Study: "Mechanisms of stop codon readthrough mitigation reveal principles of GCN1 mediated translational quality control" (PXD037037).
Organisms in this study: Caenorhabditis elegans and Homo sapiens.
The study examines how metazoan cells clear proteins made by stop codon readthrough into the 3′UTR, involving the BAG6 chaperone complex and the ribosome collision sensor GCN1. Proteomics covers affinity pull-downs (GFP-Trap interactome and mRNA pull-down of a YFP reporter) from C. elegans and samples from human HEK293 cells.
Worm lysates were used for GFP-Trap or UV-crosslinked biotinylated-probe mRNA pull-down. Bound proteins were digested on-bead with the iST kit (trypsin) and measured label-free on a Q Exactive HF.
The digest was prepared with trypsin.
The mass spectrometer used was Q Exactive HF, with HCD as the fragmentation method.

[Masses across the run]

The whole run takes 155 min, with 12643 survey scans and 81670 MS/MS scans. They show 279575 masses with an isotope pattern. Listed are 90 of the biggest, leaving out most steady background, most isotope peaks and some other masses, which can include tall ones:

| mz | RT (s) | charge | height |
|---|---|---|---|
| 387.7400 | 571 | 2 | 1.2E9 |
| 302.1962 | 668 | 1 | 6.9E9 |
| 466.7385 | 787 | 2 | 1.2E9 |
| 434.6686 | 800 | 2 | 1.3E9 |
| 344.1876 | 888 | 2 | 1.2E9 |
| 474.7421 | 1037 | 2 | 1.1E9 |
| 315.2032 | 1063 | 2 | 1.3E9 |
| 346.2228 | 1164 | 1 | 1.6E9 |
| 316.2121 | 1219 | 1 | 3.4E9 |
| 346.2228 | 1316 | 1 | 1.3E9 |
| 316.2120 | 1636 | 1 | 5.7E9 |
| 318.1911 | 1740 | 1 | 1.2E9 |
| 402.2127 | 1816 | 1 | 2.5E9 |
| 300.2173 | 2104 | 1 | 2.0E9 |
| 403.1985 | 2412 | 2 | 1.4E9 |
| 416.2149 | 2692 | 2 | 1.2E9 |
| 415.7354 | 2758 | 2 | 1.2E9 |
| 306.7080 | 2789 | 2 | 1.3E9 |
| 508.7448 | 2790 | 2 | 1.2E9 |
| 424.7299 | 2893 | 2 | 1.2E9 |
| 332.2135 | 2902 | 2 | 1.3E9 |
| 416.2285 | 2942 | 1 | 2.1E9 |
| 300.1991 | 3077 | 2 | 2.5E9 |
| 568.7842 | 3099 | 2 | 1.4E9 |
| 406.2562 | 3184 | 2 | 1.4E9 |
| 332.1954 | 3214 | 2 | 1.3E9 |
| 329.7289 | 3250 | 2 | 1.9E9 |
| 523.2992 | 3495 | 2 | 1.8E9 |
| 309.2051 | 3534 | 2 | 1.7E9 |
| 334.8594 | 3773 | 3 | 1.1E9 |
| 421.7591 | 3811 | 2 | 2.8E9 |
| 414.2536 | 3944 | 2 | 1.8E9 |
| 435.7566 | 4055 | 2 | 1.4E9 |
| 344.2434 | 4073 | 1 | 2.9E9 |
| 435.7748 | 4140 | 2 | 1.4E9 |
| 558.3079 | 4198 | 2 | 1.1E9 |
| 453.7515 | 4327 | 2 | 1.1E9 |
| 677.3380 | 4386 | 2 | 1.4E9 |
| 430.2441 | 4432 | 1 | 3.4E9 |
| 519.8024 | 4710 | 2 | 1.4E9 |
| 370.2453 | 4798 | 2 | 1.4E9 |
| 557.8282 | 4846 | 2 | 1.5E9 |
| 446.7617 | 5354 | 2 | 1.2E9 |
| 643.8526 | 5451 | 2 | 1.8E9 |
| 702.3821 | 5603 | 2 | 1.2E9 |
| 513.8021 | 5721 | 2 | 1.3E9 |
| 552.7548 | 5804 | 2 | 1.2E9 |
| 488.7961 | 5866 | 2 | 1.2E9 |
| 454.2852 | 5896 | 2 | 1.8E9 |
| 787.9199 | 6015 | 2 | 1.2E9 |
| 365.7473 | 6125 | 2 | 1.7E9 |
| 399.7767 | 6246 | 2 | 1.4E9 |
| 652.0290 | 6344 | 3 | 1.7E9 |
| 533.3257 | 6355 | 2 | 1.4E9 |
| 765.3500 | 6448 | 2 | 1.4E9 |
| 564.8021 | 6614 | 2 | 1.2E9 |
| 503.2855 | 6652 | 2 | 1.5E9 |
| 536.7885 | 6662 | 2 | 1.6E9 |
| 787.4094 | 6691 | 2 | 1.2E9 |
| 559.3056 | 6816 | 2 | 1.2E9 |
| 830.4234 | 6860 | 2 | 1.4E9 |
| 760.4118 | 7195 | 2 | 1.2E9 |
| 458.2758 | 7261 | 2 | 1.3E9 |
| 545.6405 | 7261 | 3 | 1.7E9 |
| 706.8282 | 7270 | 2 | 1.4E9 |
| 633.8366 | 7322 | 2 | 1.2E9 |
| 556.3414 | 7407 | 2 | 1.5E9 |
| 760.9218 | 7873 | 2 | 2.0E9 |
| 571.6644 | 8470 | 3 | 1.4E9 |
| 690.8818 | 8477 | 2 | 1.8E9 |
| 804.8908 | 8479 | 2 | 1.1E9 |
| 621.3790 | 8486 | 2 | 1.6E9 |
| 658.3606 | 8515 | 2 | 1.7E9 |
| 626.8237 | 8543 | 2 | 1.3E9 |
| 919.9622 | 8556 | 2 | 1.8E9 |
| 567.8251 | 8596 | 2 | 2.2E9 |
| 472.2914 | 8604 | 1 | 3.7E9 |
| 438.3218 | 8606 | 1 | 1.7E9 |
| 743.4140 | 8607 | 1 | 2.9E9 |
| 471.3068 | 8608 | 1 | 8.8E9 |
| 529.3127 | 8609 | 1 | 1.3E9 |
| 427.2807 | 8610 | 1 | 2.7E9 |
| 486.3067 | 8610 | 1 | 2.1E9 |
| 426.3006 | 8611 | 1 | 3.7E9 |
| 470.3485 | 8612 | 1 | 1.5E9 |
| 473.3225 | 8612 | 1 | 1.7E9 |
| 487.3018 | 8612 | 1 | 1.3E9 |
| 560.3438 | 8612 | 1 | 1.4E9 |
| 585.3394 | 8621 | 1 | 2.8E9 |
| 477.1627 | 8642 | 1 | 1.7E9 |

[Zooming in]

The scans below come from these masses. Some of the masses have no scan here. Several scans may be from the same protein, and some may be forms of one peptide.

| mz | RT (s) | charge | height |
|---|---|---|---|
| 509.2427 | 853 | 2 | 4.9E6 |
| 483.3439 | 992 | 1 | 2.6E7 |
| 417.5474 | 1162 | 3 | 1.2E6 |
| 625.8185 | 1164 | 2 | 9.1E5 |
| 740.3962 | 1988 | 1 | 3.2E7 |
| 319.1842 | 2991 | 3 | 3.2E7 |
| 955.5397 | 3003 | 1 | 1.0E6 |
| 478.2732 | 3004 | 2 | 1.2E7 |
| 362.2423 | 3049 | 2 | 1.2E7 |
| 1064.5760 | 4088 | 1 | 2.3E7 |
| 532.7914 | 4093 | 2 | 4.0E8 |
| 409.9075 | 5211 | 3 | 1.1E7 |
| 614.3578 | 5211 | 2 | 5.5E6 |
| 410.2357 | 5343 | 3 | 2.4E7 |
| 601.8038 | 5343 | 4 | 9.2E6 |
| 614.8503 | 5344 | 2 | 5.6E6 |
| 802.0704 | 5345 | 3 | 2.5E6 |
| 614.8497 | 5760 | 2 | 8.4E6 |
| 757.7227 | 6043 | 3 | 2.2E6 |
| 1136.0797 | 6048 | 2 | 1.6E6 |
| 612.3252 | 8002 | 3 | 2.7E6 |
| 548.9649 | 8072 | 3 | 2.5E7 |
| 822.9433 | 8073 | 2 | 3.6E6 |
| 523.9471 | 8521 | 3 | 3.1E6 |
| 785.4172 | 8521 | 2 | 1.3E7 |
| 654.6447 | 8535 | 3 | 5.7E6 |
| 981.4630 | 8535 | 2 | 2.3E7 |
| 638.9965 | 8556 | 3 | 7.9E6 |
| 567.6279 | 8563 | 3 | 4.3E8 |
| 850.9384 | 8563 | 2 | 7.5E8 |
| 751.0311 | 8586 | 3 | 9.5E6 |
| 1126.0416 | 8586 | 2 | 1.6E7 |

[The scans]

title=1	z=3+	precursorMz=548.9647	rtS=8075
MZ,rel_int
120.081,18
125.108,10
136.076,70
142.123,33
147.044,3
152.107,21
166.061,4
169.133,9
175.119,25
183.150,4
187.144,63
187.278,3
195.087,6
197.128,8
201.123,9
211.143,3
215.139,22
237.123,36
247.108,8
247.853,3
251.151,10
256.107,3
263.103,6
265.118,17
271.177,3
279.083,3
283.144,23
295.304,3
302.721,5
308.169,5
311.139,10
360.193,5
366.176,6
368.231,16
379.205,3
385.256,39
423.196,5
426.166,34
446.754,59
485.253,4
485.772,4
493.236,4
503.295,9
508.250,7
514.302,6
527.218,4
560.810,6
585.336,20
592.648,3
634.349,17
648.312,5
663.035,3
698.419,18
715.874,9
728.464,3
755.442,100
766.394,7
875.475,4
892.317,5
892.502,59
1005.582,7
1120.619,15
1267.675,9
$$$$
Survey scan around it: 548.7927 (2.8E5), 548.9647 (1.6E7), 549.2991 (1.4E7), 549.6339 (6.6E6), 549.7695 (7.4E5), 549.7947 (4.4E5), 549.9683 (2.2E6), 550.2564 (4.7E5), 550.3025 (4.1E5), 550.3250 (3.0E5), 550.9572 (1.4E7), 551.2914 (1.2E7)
Fragment matches: 175.119 (y1), 385.256 (y3), 514.302 (y4), 585.336 (y5), 698.419 (y6), 755.442 (y7), 892.502 (y8), 446.754 (y8^2+), 1005.582 (y9), 503.295 (y9^2+), 1120.619 (y10), 560.810 (y10^2+), 1267.675 (y11), 634.349 (y11^2+), 715.874 (y12^2+), 766.394 (y13^2+), 215.139 (b2), 271.177 (y2-NH3), 368.231 (y3-NH3), 875.475 (y8-NH3), 197.128 (b2-H2O), 360.193 (b3-H2O), 187.144 (a2), 183.150 (internal PI-CO), 195.087 (internal HG), 211.143 (internal PI), 237.123 (internal TY-CO), 247.108 (internal TY-H2O), 251.151 (internal IH), 263.103 (internal FD), 265.118 (internal TY), 283.144 (internal YF-CO), 308.169 (internal IHG), 311.139 (internal YF), 366.176 (internal DIH), 423.196 (internal DIHG), 426.166 (internal YFD), 527.218 (internal TYFD), 120.081 (F immonium), 136.076 (Y immonium)
Peptide candidates:
#1 LTYFDIHGLAEPIR: near certain

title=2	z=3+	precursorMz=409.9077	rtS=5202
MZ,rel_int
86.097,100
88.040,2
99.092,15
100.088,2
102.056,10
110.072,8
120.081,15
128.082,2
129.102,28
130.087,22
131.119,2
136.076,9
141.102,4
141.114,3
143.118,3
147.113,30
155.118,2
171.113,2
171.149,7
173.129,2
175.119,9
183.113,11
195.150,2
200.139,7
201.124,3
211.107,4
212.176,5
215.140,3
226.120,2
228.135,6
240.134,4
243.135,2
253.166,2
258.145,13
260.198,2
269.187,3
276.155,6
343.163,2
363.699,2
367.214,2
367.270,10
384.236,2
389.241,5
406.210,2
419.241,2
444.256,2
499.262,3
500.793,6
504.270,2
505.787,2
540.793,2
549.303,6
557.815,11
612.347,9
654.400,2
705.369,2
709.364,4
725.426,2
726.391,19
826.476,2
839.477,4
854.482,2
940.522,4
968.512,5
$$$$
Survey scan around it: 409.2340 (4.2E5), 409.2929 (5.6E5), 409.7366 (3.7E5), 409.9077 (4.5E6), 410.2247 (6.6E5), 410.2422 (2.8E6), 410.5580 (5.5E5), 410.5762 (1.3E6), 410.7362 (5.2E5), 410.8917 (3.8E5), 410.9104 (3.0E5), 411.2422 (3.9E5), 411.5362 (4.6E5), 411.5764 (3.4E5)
Fragment matches: 147.113 (y1), 276.155 (y2), 389.241 (y3), 504.270 (y4), 444.256 (y7^2+), 500.793 (y8^2+), 557.815 (y9^2+), 228.135 (b2), 839.477 (b7), 129.102 (y1-H2O), 130.087 (y1-NH3), 258.145 (y2-H2O), 549.303 (y9-NH3^2+), 211.107 (b2-NH3), 200.139 (a2), 215.140 (internal LE-CO), 243.135 (internal LE), 343.163 (internal LND), 384.236 (internal NIR), 499.262 (internal RLND), 86.097 (L/I immonium), 88.040 (D immonium), 102.056 (E immonium)
Peptide candidates:
#1 LNIRLNDLEK: near certain

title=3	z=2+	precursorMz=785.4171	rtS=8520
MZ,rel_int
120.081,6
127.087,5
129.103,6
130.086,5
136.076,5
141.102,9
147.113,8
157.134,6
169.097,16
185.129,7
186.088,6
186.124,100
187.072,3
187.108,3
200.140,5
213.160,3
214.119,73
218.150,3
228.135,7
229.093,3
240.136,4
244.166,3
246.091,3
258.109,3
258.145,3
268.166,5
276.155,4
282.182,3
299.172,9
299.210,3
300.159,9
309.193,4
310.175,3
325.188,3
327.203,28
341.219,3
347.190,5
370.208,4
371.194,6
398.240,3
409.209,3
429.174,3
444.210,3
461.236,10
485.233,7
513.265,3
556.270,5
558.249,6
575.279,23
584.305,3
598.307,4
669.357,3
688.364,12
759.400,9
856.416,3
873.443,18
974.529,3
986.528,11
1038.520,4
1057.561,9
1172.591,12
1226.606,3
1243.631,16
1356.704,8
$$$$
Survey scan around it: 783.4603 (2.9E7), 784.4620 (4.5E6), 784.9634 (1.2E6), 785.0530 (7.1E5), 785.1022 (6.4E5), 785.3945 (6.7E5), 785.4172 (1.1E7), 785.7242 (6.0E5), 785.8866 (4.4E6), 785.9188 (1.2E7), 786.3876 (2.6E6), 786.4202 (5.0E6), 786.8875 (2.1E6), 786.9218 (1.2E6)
Fragment matches: 147.113 (y1), 276.155 (y2), 347.190 (y3), 461.236 (y4), 575.279 (y5), 688.364 (y6), 759.400 (y7), 873.443 (y8), 986.528 (y9), 1057.561 (y10), 1172.591 (y11), 1243.631 (y12), 1356.704 (y13), 214.119 (b2), 327.203 (b3), 398.240 (b4), 513.265 (b5), 584.305 (b6), 129.103 (y1-H2O), 130.086 (y1-NH3), 258.145 (y2-H2O), 444.210 (y4-NH3), 558.249 (y5-NH3), 371.194 (y7-H2O^2+), 856.416 (y8-NH3), 1226.606 (y12-NH3), 309.193 (b3-H2O), 310.175 (b3-NH3), 186.124 (a2), 299.210 (a3), 157.134 (internal LA-CO), 185.129 (internal LA), 186.088 (internal NA), 187.072 (internal AD), 200.140 (internal LN-CO), 213.160 (internal VL), 228.135 (internal LN), 229.093 (internal NN), 258.109 (internal ADA), 299.172 (internal ALN), 370.208 (internal ALNA), 429.174 (internal NNAE)
Peptide candidates:
#1 NVLADALNAINNAEK: near certain

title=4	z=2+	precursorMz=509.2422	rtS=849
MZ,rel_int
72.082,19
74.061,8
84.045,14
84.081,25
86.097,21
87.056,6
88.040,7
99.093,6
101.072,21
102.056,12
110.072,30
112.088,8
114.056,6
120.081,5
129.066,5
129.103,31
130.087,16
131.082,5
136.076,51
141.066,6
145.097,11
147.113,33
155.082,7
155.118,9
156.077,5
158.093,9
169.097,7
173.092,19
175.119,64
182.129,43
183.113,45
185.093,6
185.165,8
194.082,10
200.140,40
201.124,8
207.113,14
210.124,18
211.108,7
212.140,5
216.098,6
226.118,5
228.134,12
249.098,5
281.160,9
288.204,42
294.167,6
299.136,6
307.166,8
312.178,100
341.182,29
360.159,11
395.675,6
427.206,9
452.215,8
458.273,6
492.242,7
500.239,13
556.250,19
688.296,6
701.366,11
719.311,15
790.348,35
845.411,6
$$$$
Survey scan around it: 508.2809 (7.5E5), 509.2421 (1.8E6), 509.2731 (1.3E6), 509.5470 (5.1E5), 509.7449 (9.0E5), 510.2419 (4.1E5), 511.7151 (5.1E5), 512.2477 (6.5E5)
Fragment matches: 175.119 (y1), 312.178 (y2), 427.206 (y3), 556.250 (y4), 719.311 (y5), 360.159 (y5^2+), 790.348 (y6), 395.675 (y6^2+), 228.134 (b2), 158.093 (y1-NH3), 294.167 (y2-H2O), 210.124 (b2-H2O), 211.108 (b2-NH3), 281.160 (b3-H2O), 688.296 (b6-H2O), 101.072 (a1), 200.140 (a2), 500.239 (p-H2O^2+), 72.082 (V immonium), 84.045 (E-H2O immonium), 88.040 (D immonium), 102.056 (E immonium), 110.072 (H immonium), 112.088 (R-NH3 immonium), 136.076 (Y immonium)
Peptide candidates:
#1 QVAYEDHR: near certain

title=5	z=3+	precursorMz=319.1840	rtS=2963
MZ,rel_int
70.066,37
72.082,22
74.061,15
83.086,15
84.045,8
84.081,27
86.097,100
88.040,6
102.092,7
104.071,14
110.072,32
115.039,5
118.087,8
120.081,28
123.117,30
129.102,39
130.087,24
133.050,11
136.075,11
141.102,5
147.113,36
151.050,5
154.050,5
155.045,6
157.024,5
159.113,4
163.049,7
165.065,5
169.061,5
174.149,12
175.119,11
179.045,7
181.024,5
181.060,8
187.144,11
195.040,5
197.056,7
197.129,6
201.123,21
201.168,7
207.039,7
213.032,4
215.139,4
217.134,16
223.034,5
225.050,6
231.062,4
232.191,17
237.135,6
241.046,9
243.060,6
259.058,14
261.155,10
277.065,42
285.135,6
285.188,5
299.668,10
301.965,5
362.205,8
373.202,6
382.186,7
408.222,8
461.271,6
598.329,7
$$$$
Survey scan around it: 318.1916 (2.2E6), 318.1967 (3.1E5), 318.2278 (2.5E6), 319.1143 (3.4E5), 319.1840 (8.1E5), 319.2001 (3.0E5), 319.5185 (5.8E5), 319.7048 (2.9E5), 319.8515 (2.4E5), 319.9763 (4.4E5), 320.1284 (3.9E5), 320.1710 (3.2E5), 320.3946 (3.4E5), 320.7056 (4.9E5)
Fragment matches: 147.113 (y1), 74.061 (y1^2+), 261.155 (y2), 362.205 (y3), 461.271 (y4), 598.329 (y5), 299.668 (y5^2+), 373.202 (y6^2+), 129.102 (y1-H2O), 130.087 (y1-NH3), 201.123 (internal VT), 237.135 (internal HV), 285.135 (internal FH), 382.186 (internal PFH), 70.066 (P immonium), 72.082 (V immonium), 84.081 (K-NH3 immonium), 86.097 (L/I immonium), 110.072 (H immonium), 120.081 (F immonium)
Peptide candidates:
#1 LPFHVTNK: near certain

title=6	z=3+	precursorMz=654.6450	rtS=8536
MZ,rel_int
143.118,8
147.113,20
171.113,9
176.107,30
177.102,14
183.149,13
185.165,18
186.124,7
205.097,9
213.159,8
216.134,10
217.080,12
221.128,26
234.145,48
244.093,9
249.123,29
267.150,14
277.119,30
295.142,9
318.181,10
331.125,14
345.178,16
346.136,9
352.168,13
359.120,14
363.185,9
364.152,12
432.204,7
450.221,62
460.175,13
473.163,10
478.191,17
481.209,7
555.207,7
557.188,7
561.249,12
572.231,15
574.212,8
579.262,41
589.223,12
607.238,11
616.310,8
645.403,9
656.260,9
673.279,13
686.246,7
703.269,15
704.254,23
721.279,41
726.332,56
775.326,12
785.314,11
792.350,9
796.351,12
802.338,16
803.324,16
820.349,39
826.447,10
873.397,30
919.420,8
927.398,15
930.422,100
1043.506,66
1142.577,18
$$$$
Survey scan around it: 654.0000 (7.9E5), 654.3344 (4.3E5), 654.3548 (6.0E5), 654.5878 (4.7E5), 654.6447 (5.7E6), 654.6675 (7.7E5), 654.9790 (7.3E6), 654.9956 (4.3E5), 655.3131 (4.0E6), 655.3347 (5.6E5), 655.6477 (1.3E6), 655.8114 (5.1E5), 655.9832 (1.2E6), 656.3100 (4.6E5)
Fragment matches: 147.113 (y1), 234.145 (y2), 363.185 (y3), 450.221 (y4), 579.262 (y5), 726.332 (y6), 873.397 (y7), 930.422 (y8), 1043.506 (y9), 1142.577 (y10), 249.123 (b2), 478.191 (b5), 607.238 (b6), 721.279 (b7), 820.349 (b8), 919.420 (b9), 216.134 (y2-H2O), 345.178 (y3-H2O), 432.204 (y4-H2O), 561.249 (y5-H2O), 589.223 (b6-H2O), 703.269 (b7-H2O), 704.254 (b7-NH3), 802.338 (b8-H2O), 803.324 (b8-NH3), 221.128 (a2), 792.350 (a8), 143.118 (internal IG-CO), 171.113 (internal IG), 177.102 (internal GF-CO), 185.165 (internal VI-CO), 205.097 (internal GF), 213.159 (internal VI), 217.080 (internal ES), 244.093 (internal EN), 267.150 (internal FF-CO), 277.119 (internal FE), 295.142 (internal FF), 318.181 (internal IGF), 331.125 (internal TGGD), 352.168 (internal GFF), 359.120 (internal DEN), 364.152 (internal FES), 481.209 (internal GFFE)
Peptide candidates:
#1 FTGGDENVVIGFFESESK: near certain

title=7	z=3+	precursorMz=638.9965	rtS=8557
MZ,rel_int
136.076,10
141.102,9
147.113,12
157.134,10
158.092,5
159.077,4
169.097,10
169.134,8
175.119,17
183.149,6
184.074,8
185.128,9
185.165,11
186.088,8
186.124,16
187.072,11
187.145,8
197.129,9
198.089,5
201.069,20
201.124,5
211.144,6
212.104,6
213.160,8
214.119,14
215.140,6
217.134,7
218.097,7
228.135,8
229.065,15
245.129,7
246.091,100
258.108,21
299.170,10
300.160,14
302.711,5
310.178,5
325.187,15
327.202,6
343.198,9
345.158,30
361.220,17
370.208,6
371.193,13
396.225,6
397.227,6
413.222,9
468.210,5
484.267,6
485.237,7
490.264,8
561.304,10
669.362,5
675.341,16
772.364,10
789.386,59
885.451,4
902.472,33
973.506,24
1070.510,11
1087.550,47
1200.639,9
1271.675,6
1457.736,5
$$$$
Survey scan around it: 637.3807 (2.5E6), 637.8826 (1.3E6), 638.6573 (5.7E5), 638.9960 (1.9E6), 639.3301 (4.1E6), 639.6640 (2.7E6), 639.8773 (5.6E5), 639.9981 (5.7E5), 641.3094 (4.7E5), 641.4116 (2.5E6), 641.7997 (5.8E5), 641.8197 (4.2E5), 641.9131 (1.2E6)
Fragment matches: 175.119 (y1), 361.220 (y2), 490.264 (y3), 561.304 (y4), 675.341 (y5), 789.386 (y6), 902.472 (y7), 973.506 (y8), 1087.550 (y9), 1200.639 (y10), 1271.675 (y11), 1457.736 (y13), 246.091 (b2), 345.158 (b3), 158.092 (y1-NH3), 772.364 (y6-NH3), 885.451 (y7-NH3), 229.065 (b2-NH3), 218.097 (a2), 157.134 (internal LA-CO), 159.077 (internal AD-CO), 185.128 (internal LA), 185.165 (internal VL-CO), 186.088 (internal NA), 186.124 (internal NV-CO), 187.072 (internal AD), 213.160 (internal VL), 214.119 (internal NV), 228.135 (internal LN), 258.108 (internal ADA), 299.170 (internal ALN), 327.202 (internal NVL), 370.208 (internal ALNA), 371.193 (internal LADA)
Peptide candidates:
#1 MNVLADALNAINNAEK[+58.0055]R: likely

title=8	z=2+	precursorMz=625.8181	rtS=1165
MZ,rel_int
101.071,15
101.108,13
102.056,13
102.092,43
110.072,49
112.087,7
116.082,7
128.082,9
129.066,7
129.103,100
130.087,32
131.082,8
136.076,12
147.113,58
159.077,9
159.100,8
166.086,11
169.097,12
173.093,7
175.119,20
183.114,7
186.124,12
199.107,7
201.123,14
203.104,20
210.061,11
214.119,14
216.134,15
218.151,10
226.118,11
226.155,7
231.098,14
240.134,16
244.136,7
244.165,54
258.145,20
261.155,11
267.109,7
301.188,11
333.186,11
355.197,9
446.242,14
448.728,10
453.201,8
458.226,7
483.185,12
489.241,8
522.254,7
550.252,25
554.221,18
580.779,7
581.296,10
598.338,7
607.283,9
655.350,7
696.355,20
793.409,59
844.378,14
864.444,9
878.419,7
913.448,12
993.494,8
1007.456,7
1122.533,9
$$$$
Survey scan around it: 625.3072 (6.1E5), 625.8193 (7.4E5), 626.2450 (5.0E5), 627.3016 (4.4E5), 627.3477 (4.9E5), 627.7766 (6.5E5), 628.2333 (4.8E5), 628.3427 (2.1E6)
Fragment matches: 147.113 (y1), 244.165 (y2), 696.355 (y6), 793.409 (y7), 864.444 (y8), 993.494 (y9), 1122.533 (y10), 258.145 (b2), 458.226 (b4), 878.419 (b8), 1007.456 (b9), 129.103 (y1-H2O), 130.087 (y1-NH3), 226.155 (y2-H2O), 355.197 (y3-H2O), 581.296 (y5-H2O), 240.134 (b2-H2O), 101.108 (a1), 453.201 (internal PPEE), 550.252 (internal PPPEE), 102.056 (E immonium)
Peptide candidates:
#1 KEEAPPPEEPK: near certain

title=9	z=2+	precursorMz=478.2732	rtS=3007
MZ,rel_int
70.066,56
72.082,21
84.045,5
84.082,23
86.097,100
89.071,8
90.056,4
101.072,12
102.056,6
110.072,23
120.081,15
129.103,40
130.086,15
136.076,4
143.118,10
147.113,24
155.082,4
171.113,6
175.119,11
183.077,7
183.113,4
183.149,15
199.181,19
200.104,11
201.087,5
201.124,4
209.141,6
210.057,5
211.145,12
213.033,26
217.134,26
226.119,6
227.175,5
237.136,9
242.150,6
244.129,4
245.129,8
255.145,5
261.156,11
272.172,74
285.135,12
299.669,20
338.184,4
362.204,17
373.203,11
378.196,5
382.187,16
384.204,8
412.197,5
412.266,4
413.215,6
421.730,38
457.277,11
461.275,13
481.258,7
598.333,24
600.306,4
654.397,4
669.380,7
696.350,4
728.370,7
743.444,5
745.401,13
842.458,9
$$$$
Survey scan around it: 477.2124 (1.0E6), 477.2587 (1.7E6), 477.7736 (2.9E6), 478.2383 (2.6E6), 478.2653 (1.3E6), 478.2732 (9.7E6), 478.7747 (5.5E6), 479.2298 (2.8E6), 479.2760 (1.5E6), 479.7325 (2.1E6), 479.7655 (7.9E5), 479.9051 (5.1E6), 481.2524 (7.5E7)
Same neutral mass as scan 5, at another charge. The peaks in common include that scan's y1, y2, y3, y4, y5, y5^2+ and y6^2+.
Fragment matches: 147.113 (y1), 261.156 (y2), 362.204 (y3), 461.275 (y4), 598.333 (y5), 299.669 (y5^2+), 745.401 (y6), 373.203 (y6^2+), 842.458 (y7), 421.730 (y7^2+), 211.145 (b2), 129.103 (y1-H2O), 130.086 (y1-NH3), 244.129 (y2-NH3), 728.370 (y6-NH3), 413.215 (y7-NH3^2+), 183.149 (a2), 183.113 (internal VT-H2O), 201.124 (internal VT), 209.141 (internal HV-CO), 217.134 (internal PF-CO), 237.136 (internal HV), 245.129 (internal PF), 285.135 (internal FH), 338.184 (internal HVT), 382.187 (internal PFH), 384.204 (internal FHV), 481.258 (internal PFHV), 696.350 (internal PFHVTN), 70.066 (P immonium), 72.082 (V immonium), 84.082 (K-NH3 immonium), 86.097 (L/I immonium), 110.072 (H immonium), 120.081 (F immonium)
Peptide candidates:
#1 LPFHVTNK: near certain

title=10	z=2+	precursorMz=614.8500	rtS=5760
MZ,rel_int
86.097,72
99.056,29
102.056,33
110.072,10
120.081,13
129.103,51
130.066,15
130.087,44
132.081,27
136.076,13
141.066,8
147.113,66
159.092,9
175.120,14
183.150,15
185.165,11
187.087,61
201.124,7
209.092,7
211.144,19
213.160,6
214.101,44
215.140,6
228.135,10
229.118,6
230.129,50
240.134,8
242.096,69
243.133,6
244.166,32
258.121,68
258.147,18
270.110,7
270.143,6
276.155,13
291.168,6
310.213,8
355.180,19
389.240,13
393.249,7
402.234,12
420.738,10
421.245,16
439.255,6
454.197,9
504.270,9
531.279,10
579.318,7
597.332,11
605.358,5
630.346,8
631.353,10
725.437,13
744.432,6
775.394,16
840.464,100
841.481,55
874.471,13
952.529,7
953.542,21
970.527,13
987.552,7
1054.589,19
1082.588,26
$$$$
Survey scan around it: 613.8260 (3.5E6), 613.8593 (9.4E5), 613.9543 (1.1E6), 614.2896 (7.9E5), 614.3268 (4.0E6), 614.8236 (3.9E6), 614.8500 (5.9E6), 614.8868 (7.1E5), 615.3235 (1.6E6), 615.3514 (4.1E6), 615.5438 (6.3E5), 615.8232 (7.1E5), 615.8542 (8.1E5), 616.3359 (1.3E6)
Relative to scan 2, this peptide measures about 0.98 Da heavier. The peaks in common include scan 2's b2, y1, y2, y3 and y4. Moved by the same mass: that scan's b7 to 840.464.
Fragment matches: 147.113 (y1), 276.155 (y2), 389.240 (y3), 504.270 (y4), 228.135 (b2), 725.437 (b6), 840.464 (b7), 420.738 (b7^2+), 953.542 (b8), 1082.588 (b9), 129.103 (y1-H2O), 130.087 (y1-NH3), 258.147 (y2-H2O), 1054.589 (a9), 86.097 (L/I immonium), 102.056 (E immonium)
Peptide candidates:
#1 LNIRLN[+0.9840]DLEK: likely
#2 LN[+0.9840]IRLNDLEK: long shot

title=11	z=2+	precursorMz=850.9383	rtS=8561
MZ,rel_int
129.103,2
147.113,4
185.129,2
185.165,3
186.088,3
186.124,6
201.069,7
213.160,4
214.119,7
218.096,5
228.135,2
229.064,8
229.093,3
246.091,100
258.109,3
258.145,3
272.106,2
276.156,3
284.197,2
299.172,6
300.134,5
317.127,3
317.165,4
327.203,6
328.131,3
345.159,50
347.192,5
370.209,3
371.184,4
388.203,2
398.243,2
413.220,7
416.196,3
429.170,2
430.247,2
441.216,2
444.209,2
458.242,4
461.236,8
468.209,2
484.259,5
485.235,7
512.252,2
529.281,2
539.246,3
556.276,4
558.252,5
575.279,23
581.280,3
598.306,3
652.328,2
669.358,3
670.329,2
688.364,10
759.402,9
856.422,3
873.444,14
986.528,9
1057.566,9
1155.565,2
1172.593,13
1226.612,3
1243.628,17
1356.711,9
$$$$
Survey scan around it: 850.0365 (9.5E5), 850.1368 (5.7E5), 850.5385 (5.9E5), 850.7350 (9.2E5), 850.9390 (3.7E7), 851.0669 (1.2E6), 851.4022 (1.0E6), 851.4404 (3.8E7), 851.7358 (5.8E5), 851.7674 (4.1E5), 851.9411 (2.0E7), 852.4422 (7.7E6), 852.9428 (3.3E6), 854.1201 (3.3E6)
Relative to scan 3, the neutral mass is about 131.04 Da heavier. The peaks in common include scan 3's y6, y7, y8, y9, y10, y11, y12 and y13. Shifted by that mass: that scan's b2 to 345.159 (b3 here), b3 to 458.242 (b4 here), b4 to 529.281 (b5 here).
Fragment matches: 147.113 (y1), 276.156 (y2), 347.192 (y3), 461.236 (y4), 575.279 (y5), 688.364 (y6), 759.402 (y7), 873.444 (y8), 986.528 (y9), 1057.566 (y10), 1172.593 (y11), 1243.628 (y12), 1356.711 (y13), 246.091 (b2), 345.159 (b3), 458.242 (b4), 529.281 (b5), 129.103 (y1-H2O), 258.145 (y2-H2O), 444.209 (y4-NH3), 558.252 (y5-NH3), 856.422 (y8-NH3), 1155.565 (y11-NH3), 1226.612 (y12-NH3), 229.064 (b2-NH3), 328.131 (b3-NH3), 441.216 (b4-NH3), 512.252 (b5-NH3), 218.096 (a2), 317.165 (a3), 430.247 (a4), 185.129 (internal LA), 185.165 (internal VL-CO), 186.088 (internal NA), 186.124 (internal NV-CO), 213.160 (internal VL), 214.119 (internal NV), 228.135 (internal LN), 229.093 (internal NN), 258.109 (internal ADA), 284.197 (internal VLA), 299.172 (internal ALN), 327.203 (internal NVL), 370.209 (internal ALNA), 398.243 (internal NVLA), 429.170 (internal NNAE)
Peptide candidates:
#1 MNVLADALNAINNAEK: near certain

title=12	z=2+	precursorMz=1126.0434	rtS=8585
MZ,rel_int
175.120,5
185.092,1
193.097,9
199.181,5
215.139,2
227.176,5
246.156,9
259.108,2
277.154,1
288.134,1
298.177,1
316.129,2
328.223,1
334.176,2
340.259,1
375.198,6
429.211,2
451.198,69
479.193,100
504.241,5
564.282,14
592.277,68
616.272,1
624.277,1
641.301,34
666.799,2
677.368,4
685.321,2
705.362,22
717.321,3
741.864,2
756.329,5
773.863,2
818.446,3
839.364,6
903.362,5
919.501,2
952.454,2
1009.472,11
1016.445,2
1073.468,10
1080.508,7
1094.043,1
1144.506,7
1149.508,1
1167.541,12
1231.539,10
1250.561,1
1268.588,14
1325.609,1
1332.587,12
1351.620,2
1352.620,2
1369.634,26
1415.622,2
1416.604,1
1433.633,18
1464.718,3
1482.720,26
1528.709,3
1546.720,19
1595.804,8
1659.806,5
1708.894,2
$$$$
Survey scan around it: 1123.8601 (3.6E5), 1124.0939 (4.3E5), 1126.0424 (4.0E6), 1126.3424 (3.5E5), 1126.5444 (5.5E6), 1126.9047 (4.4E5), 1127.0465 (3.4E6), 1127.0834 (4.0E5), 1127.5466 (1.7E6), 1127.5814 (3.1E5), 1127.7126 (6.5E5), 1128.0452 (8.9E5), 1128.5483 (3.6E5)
Fragment matches: 175.120 (y1), 246.156 (y2), 375.198 (y3), 504.241 (y4), 641.301 (y5), 756.329 (y6), 903.362 (y7), 1016.445 (y8), 1073.468 (y9), 1144.506 (y10), 1231.539 (y11), 616.272 (y11^2+), 1332.587 (y12), 666.799 (y12^2+), 1433.633 (y13), 717.321 (y13^2+), 1546.720 (y14), 773.863 (y14^2+), 1659.806 (y15), 259.108 (b2), 316.129 (b3), 479.193 (b4), 592.277 (b5), 705.362 (b6), 818.446 (b7), 919.501 (b8), 624.277 (y5-NH3), 839.364 (y7-CH4SO), 952.454 (y8-CH4SO), 1009.472 (y9-CH4SO), 1080.508 (y10-CH4SO), 1167.541 (y11-CH4SO), 1268.588 (y12-CH4SO), 1369.634 (y13-CH4SO), 1415.622 (y13-H2O), 1416.604 (y13-NH3), 685.321 (y13-CH4SO^2+), 1482.720 (y14-CH4SO), 1528.709 (y14-H2O), 741.864 (y14-CH4SO^2+), 1595.804 (y15-CH4SO), 1708.894 (y16-CH4SO), 288.134 (a3), 451.198 (a4), 564.282 (a5), 677.368 (a6), 1094.043 (p-CH4SO^2+), 199.181 (internal LI-CO), 215.139 (internal LT), 227.176 (internal LI), 277.154 (internal YL), 328.223 (internal ILT), 334.176 (internal GYL), 340.259 (internal LIL)
Peptide candidates:
#1 [-17.0265]-QFGYLILTTSAGIM[+15.9949]DHEEAR: near certain

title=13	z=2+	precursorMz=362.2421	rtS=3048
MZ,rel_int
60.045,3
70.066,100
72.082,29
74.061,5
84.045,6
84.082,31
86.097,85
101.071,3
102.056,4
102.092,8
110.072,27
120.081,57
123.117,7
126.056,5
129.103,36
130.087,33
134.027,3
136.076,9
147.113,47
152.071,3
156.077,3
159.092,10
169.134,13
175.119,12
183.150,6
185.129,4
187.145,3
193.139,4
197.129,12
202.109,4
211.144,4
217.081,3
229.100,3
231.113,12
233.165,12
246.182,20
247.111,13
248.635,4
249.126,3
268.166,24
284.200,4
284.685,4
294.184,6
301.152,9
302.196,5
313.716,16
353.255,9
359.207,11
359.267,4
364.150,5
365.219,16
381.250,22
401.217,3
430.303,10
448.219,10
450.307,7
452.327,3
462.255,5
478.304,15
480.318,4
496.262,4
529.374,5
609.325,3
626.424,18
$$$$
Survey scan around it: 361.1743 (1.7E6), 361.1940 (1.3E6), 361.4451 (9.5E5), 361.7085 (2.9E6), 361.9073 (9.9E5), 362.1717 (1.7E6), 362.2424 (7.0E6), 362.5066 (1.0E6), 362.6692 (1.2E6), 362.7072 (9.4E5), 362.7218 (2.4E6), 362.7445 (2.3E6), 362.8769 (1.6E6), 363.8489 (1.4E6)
Fragment matches: 147.113 (y1), 246.182 (y2), 359.267 (y3), 430.303 (y4), 529.374 (y5), 626.424 (y6), 313.716 (y6^2+), 294.184 (b3), 365.219 (b4), 478.304 (b5), 129.103 (y1-H2O), 130.087 (y1-NH3), 450.307 (a5), 169.134 (internal PV-CO), 185.129 (internal AL), 197.129 (internal PV), 268.166 (internal PVA), 381.250 (internal PVAL), 480.318 (internal PVALV), 70.066 (P immonium), 72.082 (V immonium), 84.082 (K-NH3 immonium), 86.097 (L/I immonium)
Peptide candidates:
#1 PPVALVK: near certain

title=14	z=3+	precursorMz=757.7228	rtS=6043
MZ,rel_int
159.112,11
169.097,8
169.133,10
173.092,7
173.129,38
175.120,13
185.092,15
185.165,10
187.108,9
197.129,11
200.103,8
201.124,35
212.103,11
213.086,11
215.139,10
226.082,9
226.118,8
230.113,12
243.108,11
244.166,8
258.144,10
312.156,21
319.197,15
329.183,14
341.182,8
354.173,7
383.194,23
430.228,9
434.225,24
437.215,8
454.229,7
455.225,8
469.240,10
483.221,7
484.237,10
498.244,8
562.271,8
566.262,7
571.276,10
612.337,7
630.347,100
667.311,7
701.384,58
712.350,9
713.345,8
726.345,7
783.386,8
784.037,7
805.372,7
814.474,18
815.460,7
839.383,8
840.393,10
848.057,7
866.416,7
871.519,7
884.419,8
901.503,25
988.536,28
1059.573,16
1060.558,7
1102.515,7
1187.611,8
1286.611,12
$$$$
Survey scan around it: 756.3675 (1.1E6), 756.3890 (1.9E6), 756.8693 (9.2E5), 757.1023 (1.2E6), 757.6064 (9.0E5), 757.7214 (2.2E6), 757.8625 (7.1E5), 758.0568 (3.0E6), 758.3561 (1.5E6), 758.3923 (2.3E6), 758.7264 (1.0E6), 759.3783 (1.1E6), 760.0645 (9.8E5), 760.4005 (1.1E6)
Fragment matches: 319.197 (y3), 434.225 (y4), 630.347 (y6), 701.384 (y7), 814.474 (y8), 901.503 (y9), 988.536 (y10), 1059.573 (y11), 1187.611 (y13), 201.124 (b2), 329.183 (b3), 430.228 (b4), 258.144 (y5-H2O^2+), 612.337 (y6-H2O), 312.156 (b3-NH3), 469.240 (b5-H2O), 173.129 (a2), 169.097 (internal AP), 169.133 (internal PV-CO), 173.092 (internal AT), 197.129 (internal PV), 200.103 (internal GAA), 212.103 (internal GPG), 226.118 (internal PGA), 230.113 (internal QT), 383.194 (internal APVD)
Peptide candidates:
#1 SLQTGPGAATEAGAASSLAPVDATK: near certain

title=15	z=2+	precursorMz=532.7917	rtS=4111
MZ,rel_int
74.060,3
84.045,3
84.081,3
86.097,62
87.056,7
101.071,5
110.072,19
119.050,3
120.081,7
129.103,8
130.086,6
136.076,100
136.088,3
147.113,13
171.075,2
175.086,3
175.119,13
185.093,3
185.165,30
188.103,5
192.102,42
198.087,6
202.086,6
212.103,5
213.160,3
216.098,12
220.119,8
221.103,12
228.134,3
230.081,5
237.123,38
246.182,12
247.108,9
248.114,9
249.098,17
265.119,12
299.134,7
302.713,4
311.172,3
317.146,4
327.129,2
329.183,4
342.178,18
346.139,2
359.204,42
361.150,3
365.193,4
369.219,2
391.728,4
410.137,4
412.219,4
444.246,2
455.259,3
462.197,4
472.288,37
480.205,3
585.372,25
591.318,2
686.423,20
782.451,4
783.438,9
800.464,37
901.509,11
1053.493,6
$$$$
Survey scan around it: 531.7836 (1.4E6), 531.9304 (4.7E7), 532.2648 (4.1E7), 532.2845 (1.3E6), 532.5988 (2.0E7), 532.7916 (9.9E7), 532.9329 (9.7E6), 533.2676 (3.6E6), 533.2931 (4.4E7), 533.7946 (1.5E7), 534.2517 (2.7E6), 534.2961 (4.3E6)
Fragment matches: 175.119 (y1), 359.204 (y3), 472.288 (y4), 585.372 (y5), 686.423 (y6), 800.464 (y7), 901.509 (y8), 265.119 (b2), 480.205 (b4), 342.178 (y3-NH3), 455.259 (y4-NH3), 228.134 (y4-NH3^2+), 782.451 (y7-H2O), 783.438 (y7-NH3), 391.728 (y7-H2O^2+), 247.108 (b2-H2O), 361.150 (b3-H2O), 462.197 (b4-H2O), 237.123 (a2), 185.093 (internal PS), 188.103 (internal TN-CO), 198.087 (internal TN-H2O), 216.098 (internal TN), 299.134 (internal TNT-H2O), 311.172 (internal NTL-H2O), 317.146 (internal TNT), 329.183 (internal NTL), 74.060 (T immonium), 86.097 (L/I immonium), 87.056 (N immonium), 136.076 (Y immonium)
Peptide candidates:
#1 YTNTLLPSR: near certain

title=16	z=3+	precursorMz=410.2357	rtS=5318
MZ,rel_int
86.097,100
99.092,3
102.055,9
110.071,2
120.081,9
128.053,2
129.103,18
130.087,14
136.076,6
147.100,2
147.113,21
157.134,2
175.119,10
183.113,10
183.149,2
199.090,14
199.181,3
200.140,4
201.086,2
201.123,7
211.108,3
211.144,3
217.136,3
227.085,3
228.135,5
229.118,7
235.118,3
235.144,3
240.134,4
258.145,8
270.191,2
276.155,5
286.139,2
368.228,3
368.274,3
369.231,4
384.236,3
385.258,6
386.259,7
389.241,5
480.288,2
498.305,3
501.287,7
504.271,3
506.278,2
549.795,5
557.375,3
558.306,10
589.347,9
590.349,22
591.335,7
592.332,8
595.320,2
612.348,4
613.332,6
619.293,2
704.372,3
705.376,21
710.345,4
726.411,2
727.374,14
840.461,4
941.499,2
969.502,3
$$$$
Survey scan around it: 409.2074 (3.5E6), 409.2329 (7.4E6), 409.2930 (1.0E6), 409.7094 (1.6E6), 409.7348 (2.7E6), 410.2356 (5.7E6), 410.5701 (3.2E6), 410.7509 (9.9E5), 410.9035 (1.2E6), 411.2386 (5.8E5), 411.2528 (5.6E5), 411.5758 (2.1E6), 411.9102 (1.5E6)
Relative to scan 2, this peptide measures about 0.98 Da heavier. Recurring here: scan 2's b2, y1, y2, y3 and y4. Shifted by that mass, divided by the ion's charge: scan 2's b7 to 840.461, y8^2+ to 501.287, y9^2+ to 558.306.
Fragment matches: 147.113 (y1), 276.155 (y2), 389.241 (y3), 504.271 (y4), 619.293 (y5), 501.287 (y8^2+), 558.306 (y9^2+), 228.135 (b2), 840.461 (b7), 129.103 (y1-H2O), 130.087 (y1-NH3), 258.145 (y2-H2O), 549.795 (y9-NH3^2+), 211.108 (b2-NH3), 480.288 (b4-NH3), 200.140 (a2), 201.123 (internal LN[+0.9840]-CO), 229.118 (internal LN[+0.9840]), 270.191 (internal IR), 384.236 (internal NIR), 498.305 (internal IRLN[+0.9840]), 86.097 (L/I immonium), 102.055 (E immonium)
Peptide candidates:
#1 LNIRLN[+0.9840]DLEK: very likely

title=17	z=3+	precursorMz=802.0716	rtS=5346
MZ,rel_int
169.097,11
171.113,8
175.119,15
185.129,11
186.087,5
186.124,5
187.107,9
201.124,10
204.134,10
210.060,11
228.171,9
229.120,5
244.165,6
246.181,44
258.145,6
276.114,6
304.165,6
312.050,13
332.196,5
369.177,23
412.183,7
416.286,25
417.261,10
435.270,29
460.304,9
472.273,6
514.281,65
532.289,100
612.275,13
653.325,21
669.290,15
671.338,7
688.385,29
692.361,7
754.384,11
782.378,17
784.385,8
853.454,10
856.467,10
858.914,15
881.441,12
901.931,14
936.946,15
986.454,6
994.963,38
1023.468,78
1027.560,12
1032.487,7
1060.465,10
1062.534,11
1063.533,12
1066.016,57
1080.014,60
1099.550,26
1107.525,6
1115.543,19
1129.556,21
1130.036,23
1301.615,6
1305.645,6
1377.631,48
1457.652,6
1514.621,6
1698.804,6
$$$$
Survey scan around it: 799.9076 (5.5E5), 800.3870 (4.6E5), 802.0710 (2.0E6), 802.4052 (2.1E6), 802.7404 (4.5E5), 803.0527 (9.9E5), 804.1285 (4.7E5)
Fragment matches: 246.181 (y2), 416.286 (y4), 1027.560 (y10), 514.281 (y10^2+), 1305.645 (y12), 653.325 (y12^2+), 858.914 (y16^2+), 936.946 (y18^2+), 417.261 (b3), 532.289 (b4), 688.385 (b6), 856.467 (b8), 1099.550 (b10), 1377.631 (b12), 901.931 (b16^2+), 994.963 (b18^2+), 1023.468 (b19^2+), 1080.014 (b20^2+), 1129.556 (b21^2+), 228.171 (y2-H2O), 1698.804 (y16-H2O), 986.454 (b18-NH3^2+), 169.097 (internal PA), 171.113 (internal GI), 369.177 (internal N[+0.9840]GVP), 412.183 (internal PAQD), 612.275 (internal PRDADG)
Peptide candidates:
#1 IFRN[+0.9840]GVPAQDYDGPRDADGIVK: near certain

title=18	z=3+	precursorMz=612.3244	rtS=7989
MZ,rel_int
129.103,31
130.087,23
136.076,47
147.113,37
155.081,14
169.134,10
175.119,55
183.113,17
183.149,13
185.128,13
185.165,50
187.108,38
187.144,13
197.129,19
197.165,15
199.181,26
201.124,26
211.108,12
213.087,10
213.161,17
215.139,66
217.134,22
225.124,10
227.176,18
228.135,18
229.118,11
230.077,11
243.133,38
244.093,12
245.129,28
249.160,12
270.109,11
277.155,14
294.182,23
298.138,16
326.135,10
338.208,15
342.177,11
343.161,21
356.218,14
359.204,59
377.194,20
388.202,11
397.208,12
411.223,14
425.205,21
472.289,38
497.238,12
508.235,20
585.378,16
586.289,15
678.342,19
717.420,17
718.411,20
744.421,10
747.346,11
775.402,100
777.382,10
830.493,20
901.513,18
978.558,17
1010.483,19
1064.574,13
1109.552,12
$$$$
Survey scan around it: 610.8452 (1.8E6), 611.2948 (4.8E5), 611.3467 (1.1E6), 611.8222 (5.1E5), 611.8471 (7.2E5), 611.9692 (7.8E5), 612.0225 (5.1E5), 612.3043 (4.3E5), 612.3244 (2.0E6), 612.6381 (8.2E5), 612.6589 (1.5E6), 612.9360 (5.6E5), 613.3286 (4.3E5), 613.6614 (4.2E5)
Compared with scan 15, the neutral mass is about 770.38 Da heavier. Recurring here: scan 15's y1, y3, y4, y5 and y8.
Fragment matches: 175.119 (y1), 359.204 (y3), 472.289 (y4), 585.378 (y5), 901.513 (y8), 1064.574 (y9), 228.135 (b2), 343.161 (b3), 342.177 (y3-NH3), 211.108 (b2-NH3), 326.135 (b3-NH3), 377.194 (b6-H2O^2+), 136.076 (Y immonium)
Peptide candidates:
#1 LNDLEK[+58.0055]YTNTLLPSR: likely

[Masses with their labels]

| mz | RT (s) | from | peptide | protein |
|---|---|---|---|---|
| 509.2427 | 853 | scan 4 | QVAYEDHR | gst-1 |
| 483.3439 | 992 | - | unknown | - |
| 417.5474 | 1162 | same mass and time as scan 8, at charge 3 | KEEAPPPEEPK | C25A8.2 |
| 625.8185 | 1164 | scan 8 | KEEAPPPEEPK | C25A8.2 |
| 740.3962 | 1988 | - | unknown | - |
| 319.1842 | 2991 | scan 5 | LPFHVTNK | cox-7c |
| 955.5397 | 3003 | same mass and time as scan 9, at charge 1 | LPFHVTNK | cox-7c |
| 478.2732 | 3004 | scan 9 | LPFHVTNK | cox-7c |
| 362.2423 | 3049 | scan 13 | PPVALVK | pdi-3 |
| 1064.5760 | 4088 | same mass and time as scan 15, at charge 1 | YTNTLLPSR | rps-15a |
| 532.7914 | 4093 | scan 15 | YTNTLLPSR | rps-15a |
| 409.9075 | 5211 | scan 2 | LNIRLNDLEK | rps-15a |
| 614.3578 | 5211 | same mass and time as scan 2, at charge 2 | LNIRLNDLEK | rps-15a |
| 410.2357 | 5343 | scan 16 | LNIRLN[+0.9840]DLEK | rps-15a |
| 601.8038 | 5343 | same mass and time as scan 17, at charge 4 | IFRN[+0.9840]GVPAQDYDGPRDADGIVK | pdi-3 |
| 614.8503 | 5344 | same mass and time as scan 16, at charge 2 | LNIRLN[+0.9840]DLEK | rps-15a |
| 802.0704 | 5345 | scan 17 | IFRN[+0.9840]GVPAQDYDGPRDADGIVK | pdi-3 |
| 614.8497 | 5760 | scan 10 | LNIRLN[+0.9840]DLEK (site uncertain) | rps-15a |
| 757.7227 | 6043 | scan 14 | SLQTGPGAATEAGAASSLAPVDATK | C25A8.2 |
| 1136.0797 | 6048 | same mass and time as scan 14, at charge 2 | SLQTGPGAATEAGAASSLAPVDATK | C25A8.2 |
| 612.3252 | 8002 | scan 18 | LNDLEK[+58.0055]YTNTLLPSR (uncertain) | rps-15a, if the peptide is right |
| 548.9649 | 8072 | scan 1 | LTYFDIHGLAEPIR | gst-1 |
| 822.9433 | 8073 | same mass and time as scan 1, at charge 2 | LTYFDIHGLAEPIR | gst-1 |
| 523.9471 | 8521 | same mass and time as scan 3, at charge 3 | NVLADALNAINNAEK | rps-15a |
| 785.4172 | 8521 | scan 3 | NVLADALNAINNAEK | rps-15a |
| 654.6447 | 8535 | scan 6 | FTGGDENVVIGFFESESK | pdi-3 |
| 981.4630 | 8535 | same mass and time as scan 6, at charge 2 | FTGGDENVVIGFFESESK | pdi-3 |
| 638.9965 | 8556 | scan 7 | MNVLADALNAINNAEK[+58.0055]R (uncertain) | rps-15a, if the peptide is right |
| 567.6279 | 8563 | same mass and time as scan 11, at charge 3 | MNVLADALNAINNAEK | rps-15a |
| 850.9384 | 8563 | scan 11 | MNVLADALNAINNAEK | rps-15a |
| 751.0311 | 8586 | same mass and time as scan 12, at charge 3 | [-17.0265]-QFGYLILTTSAGIM[+15.9949]DHEEAR | rps-15a |
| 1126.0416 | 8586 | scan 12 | [-17.0265]-QFGYLILTTSAGIM[+15.9949]DHEEAR | rps-15a |

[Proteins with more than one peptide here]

- Scans 1 and 4: 2 peptides of Glutathione S-transferase P (gst-1, P10299). These scans cover residues 5-18 and 25-32 of its 208 residues.
- Scans 2, 3, 10, 11, 12, 15 and 16: 5 peptides of Ribosomal Protein, Small subunit (rps-15a, O17218). These scans cover residues 4-19 and 79-117 of its 130 residues. Scans 7 and 18 may belong here too.
- Scans 6, 13 and 17: 3 peptides of Protein disulfide-isomerase (pdi-3, G5ED07). These scans cover residues 71-77, 100-121 and 143-160 of its 488 residues.
- Scans 8 and 14: 2 peptides of Uncharacterized protein (C25A8.2, Q18144). These scans cover residues 48-72 and 83-93 of its 149 residues.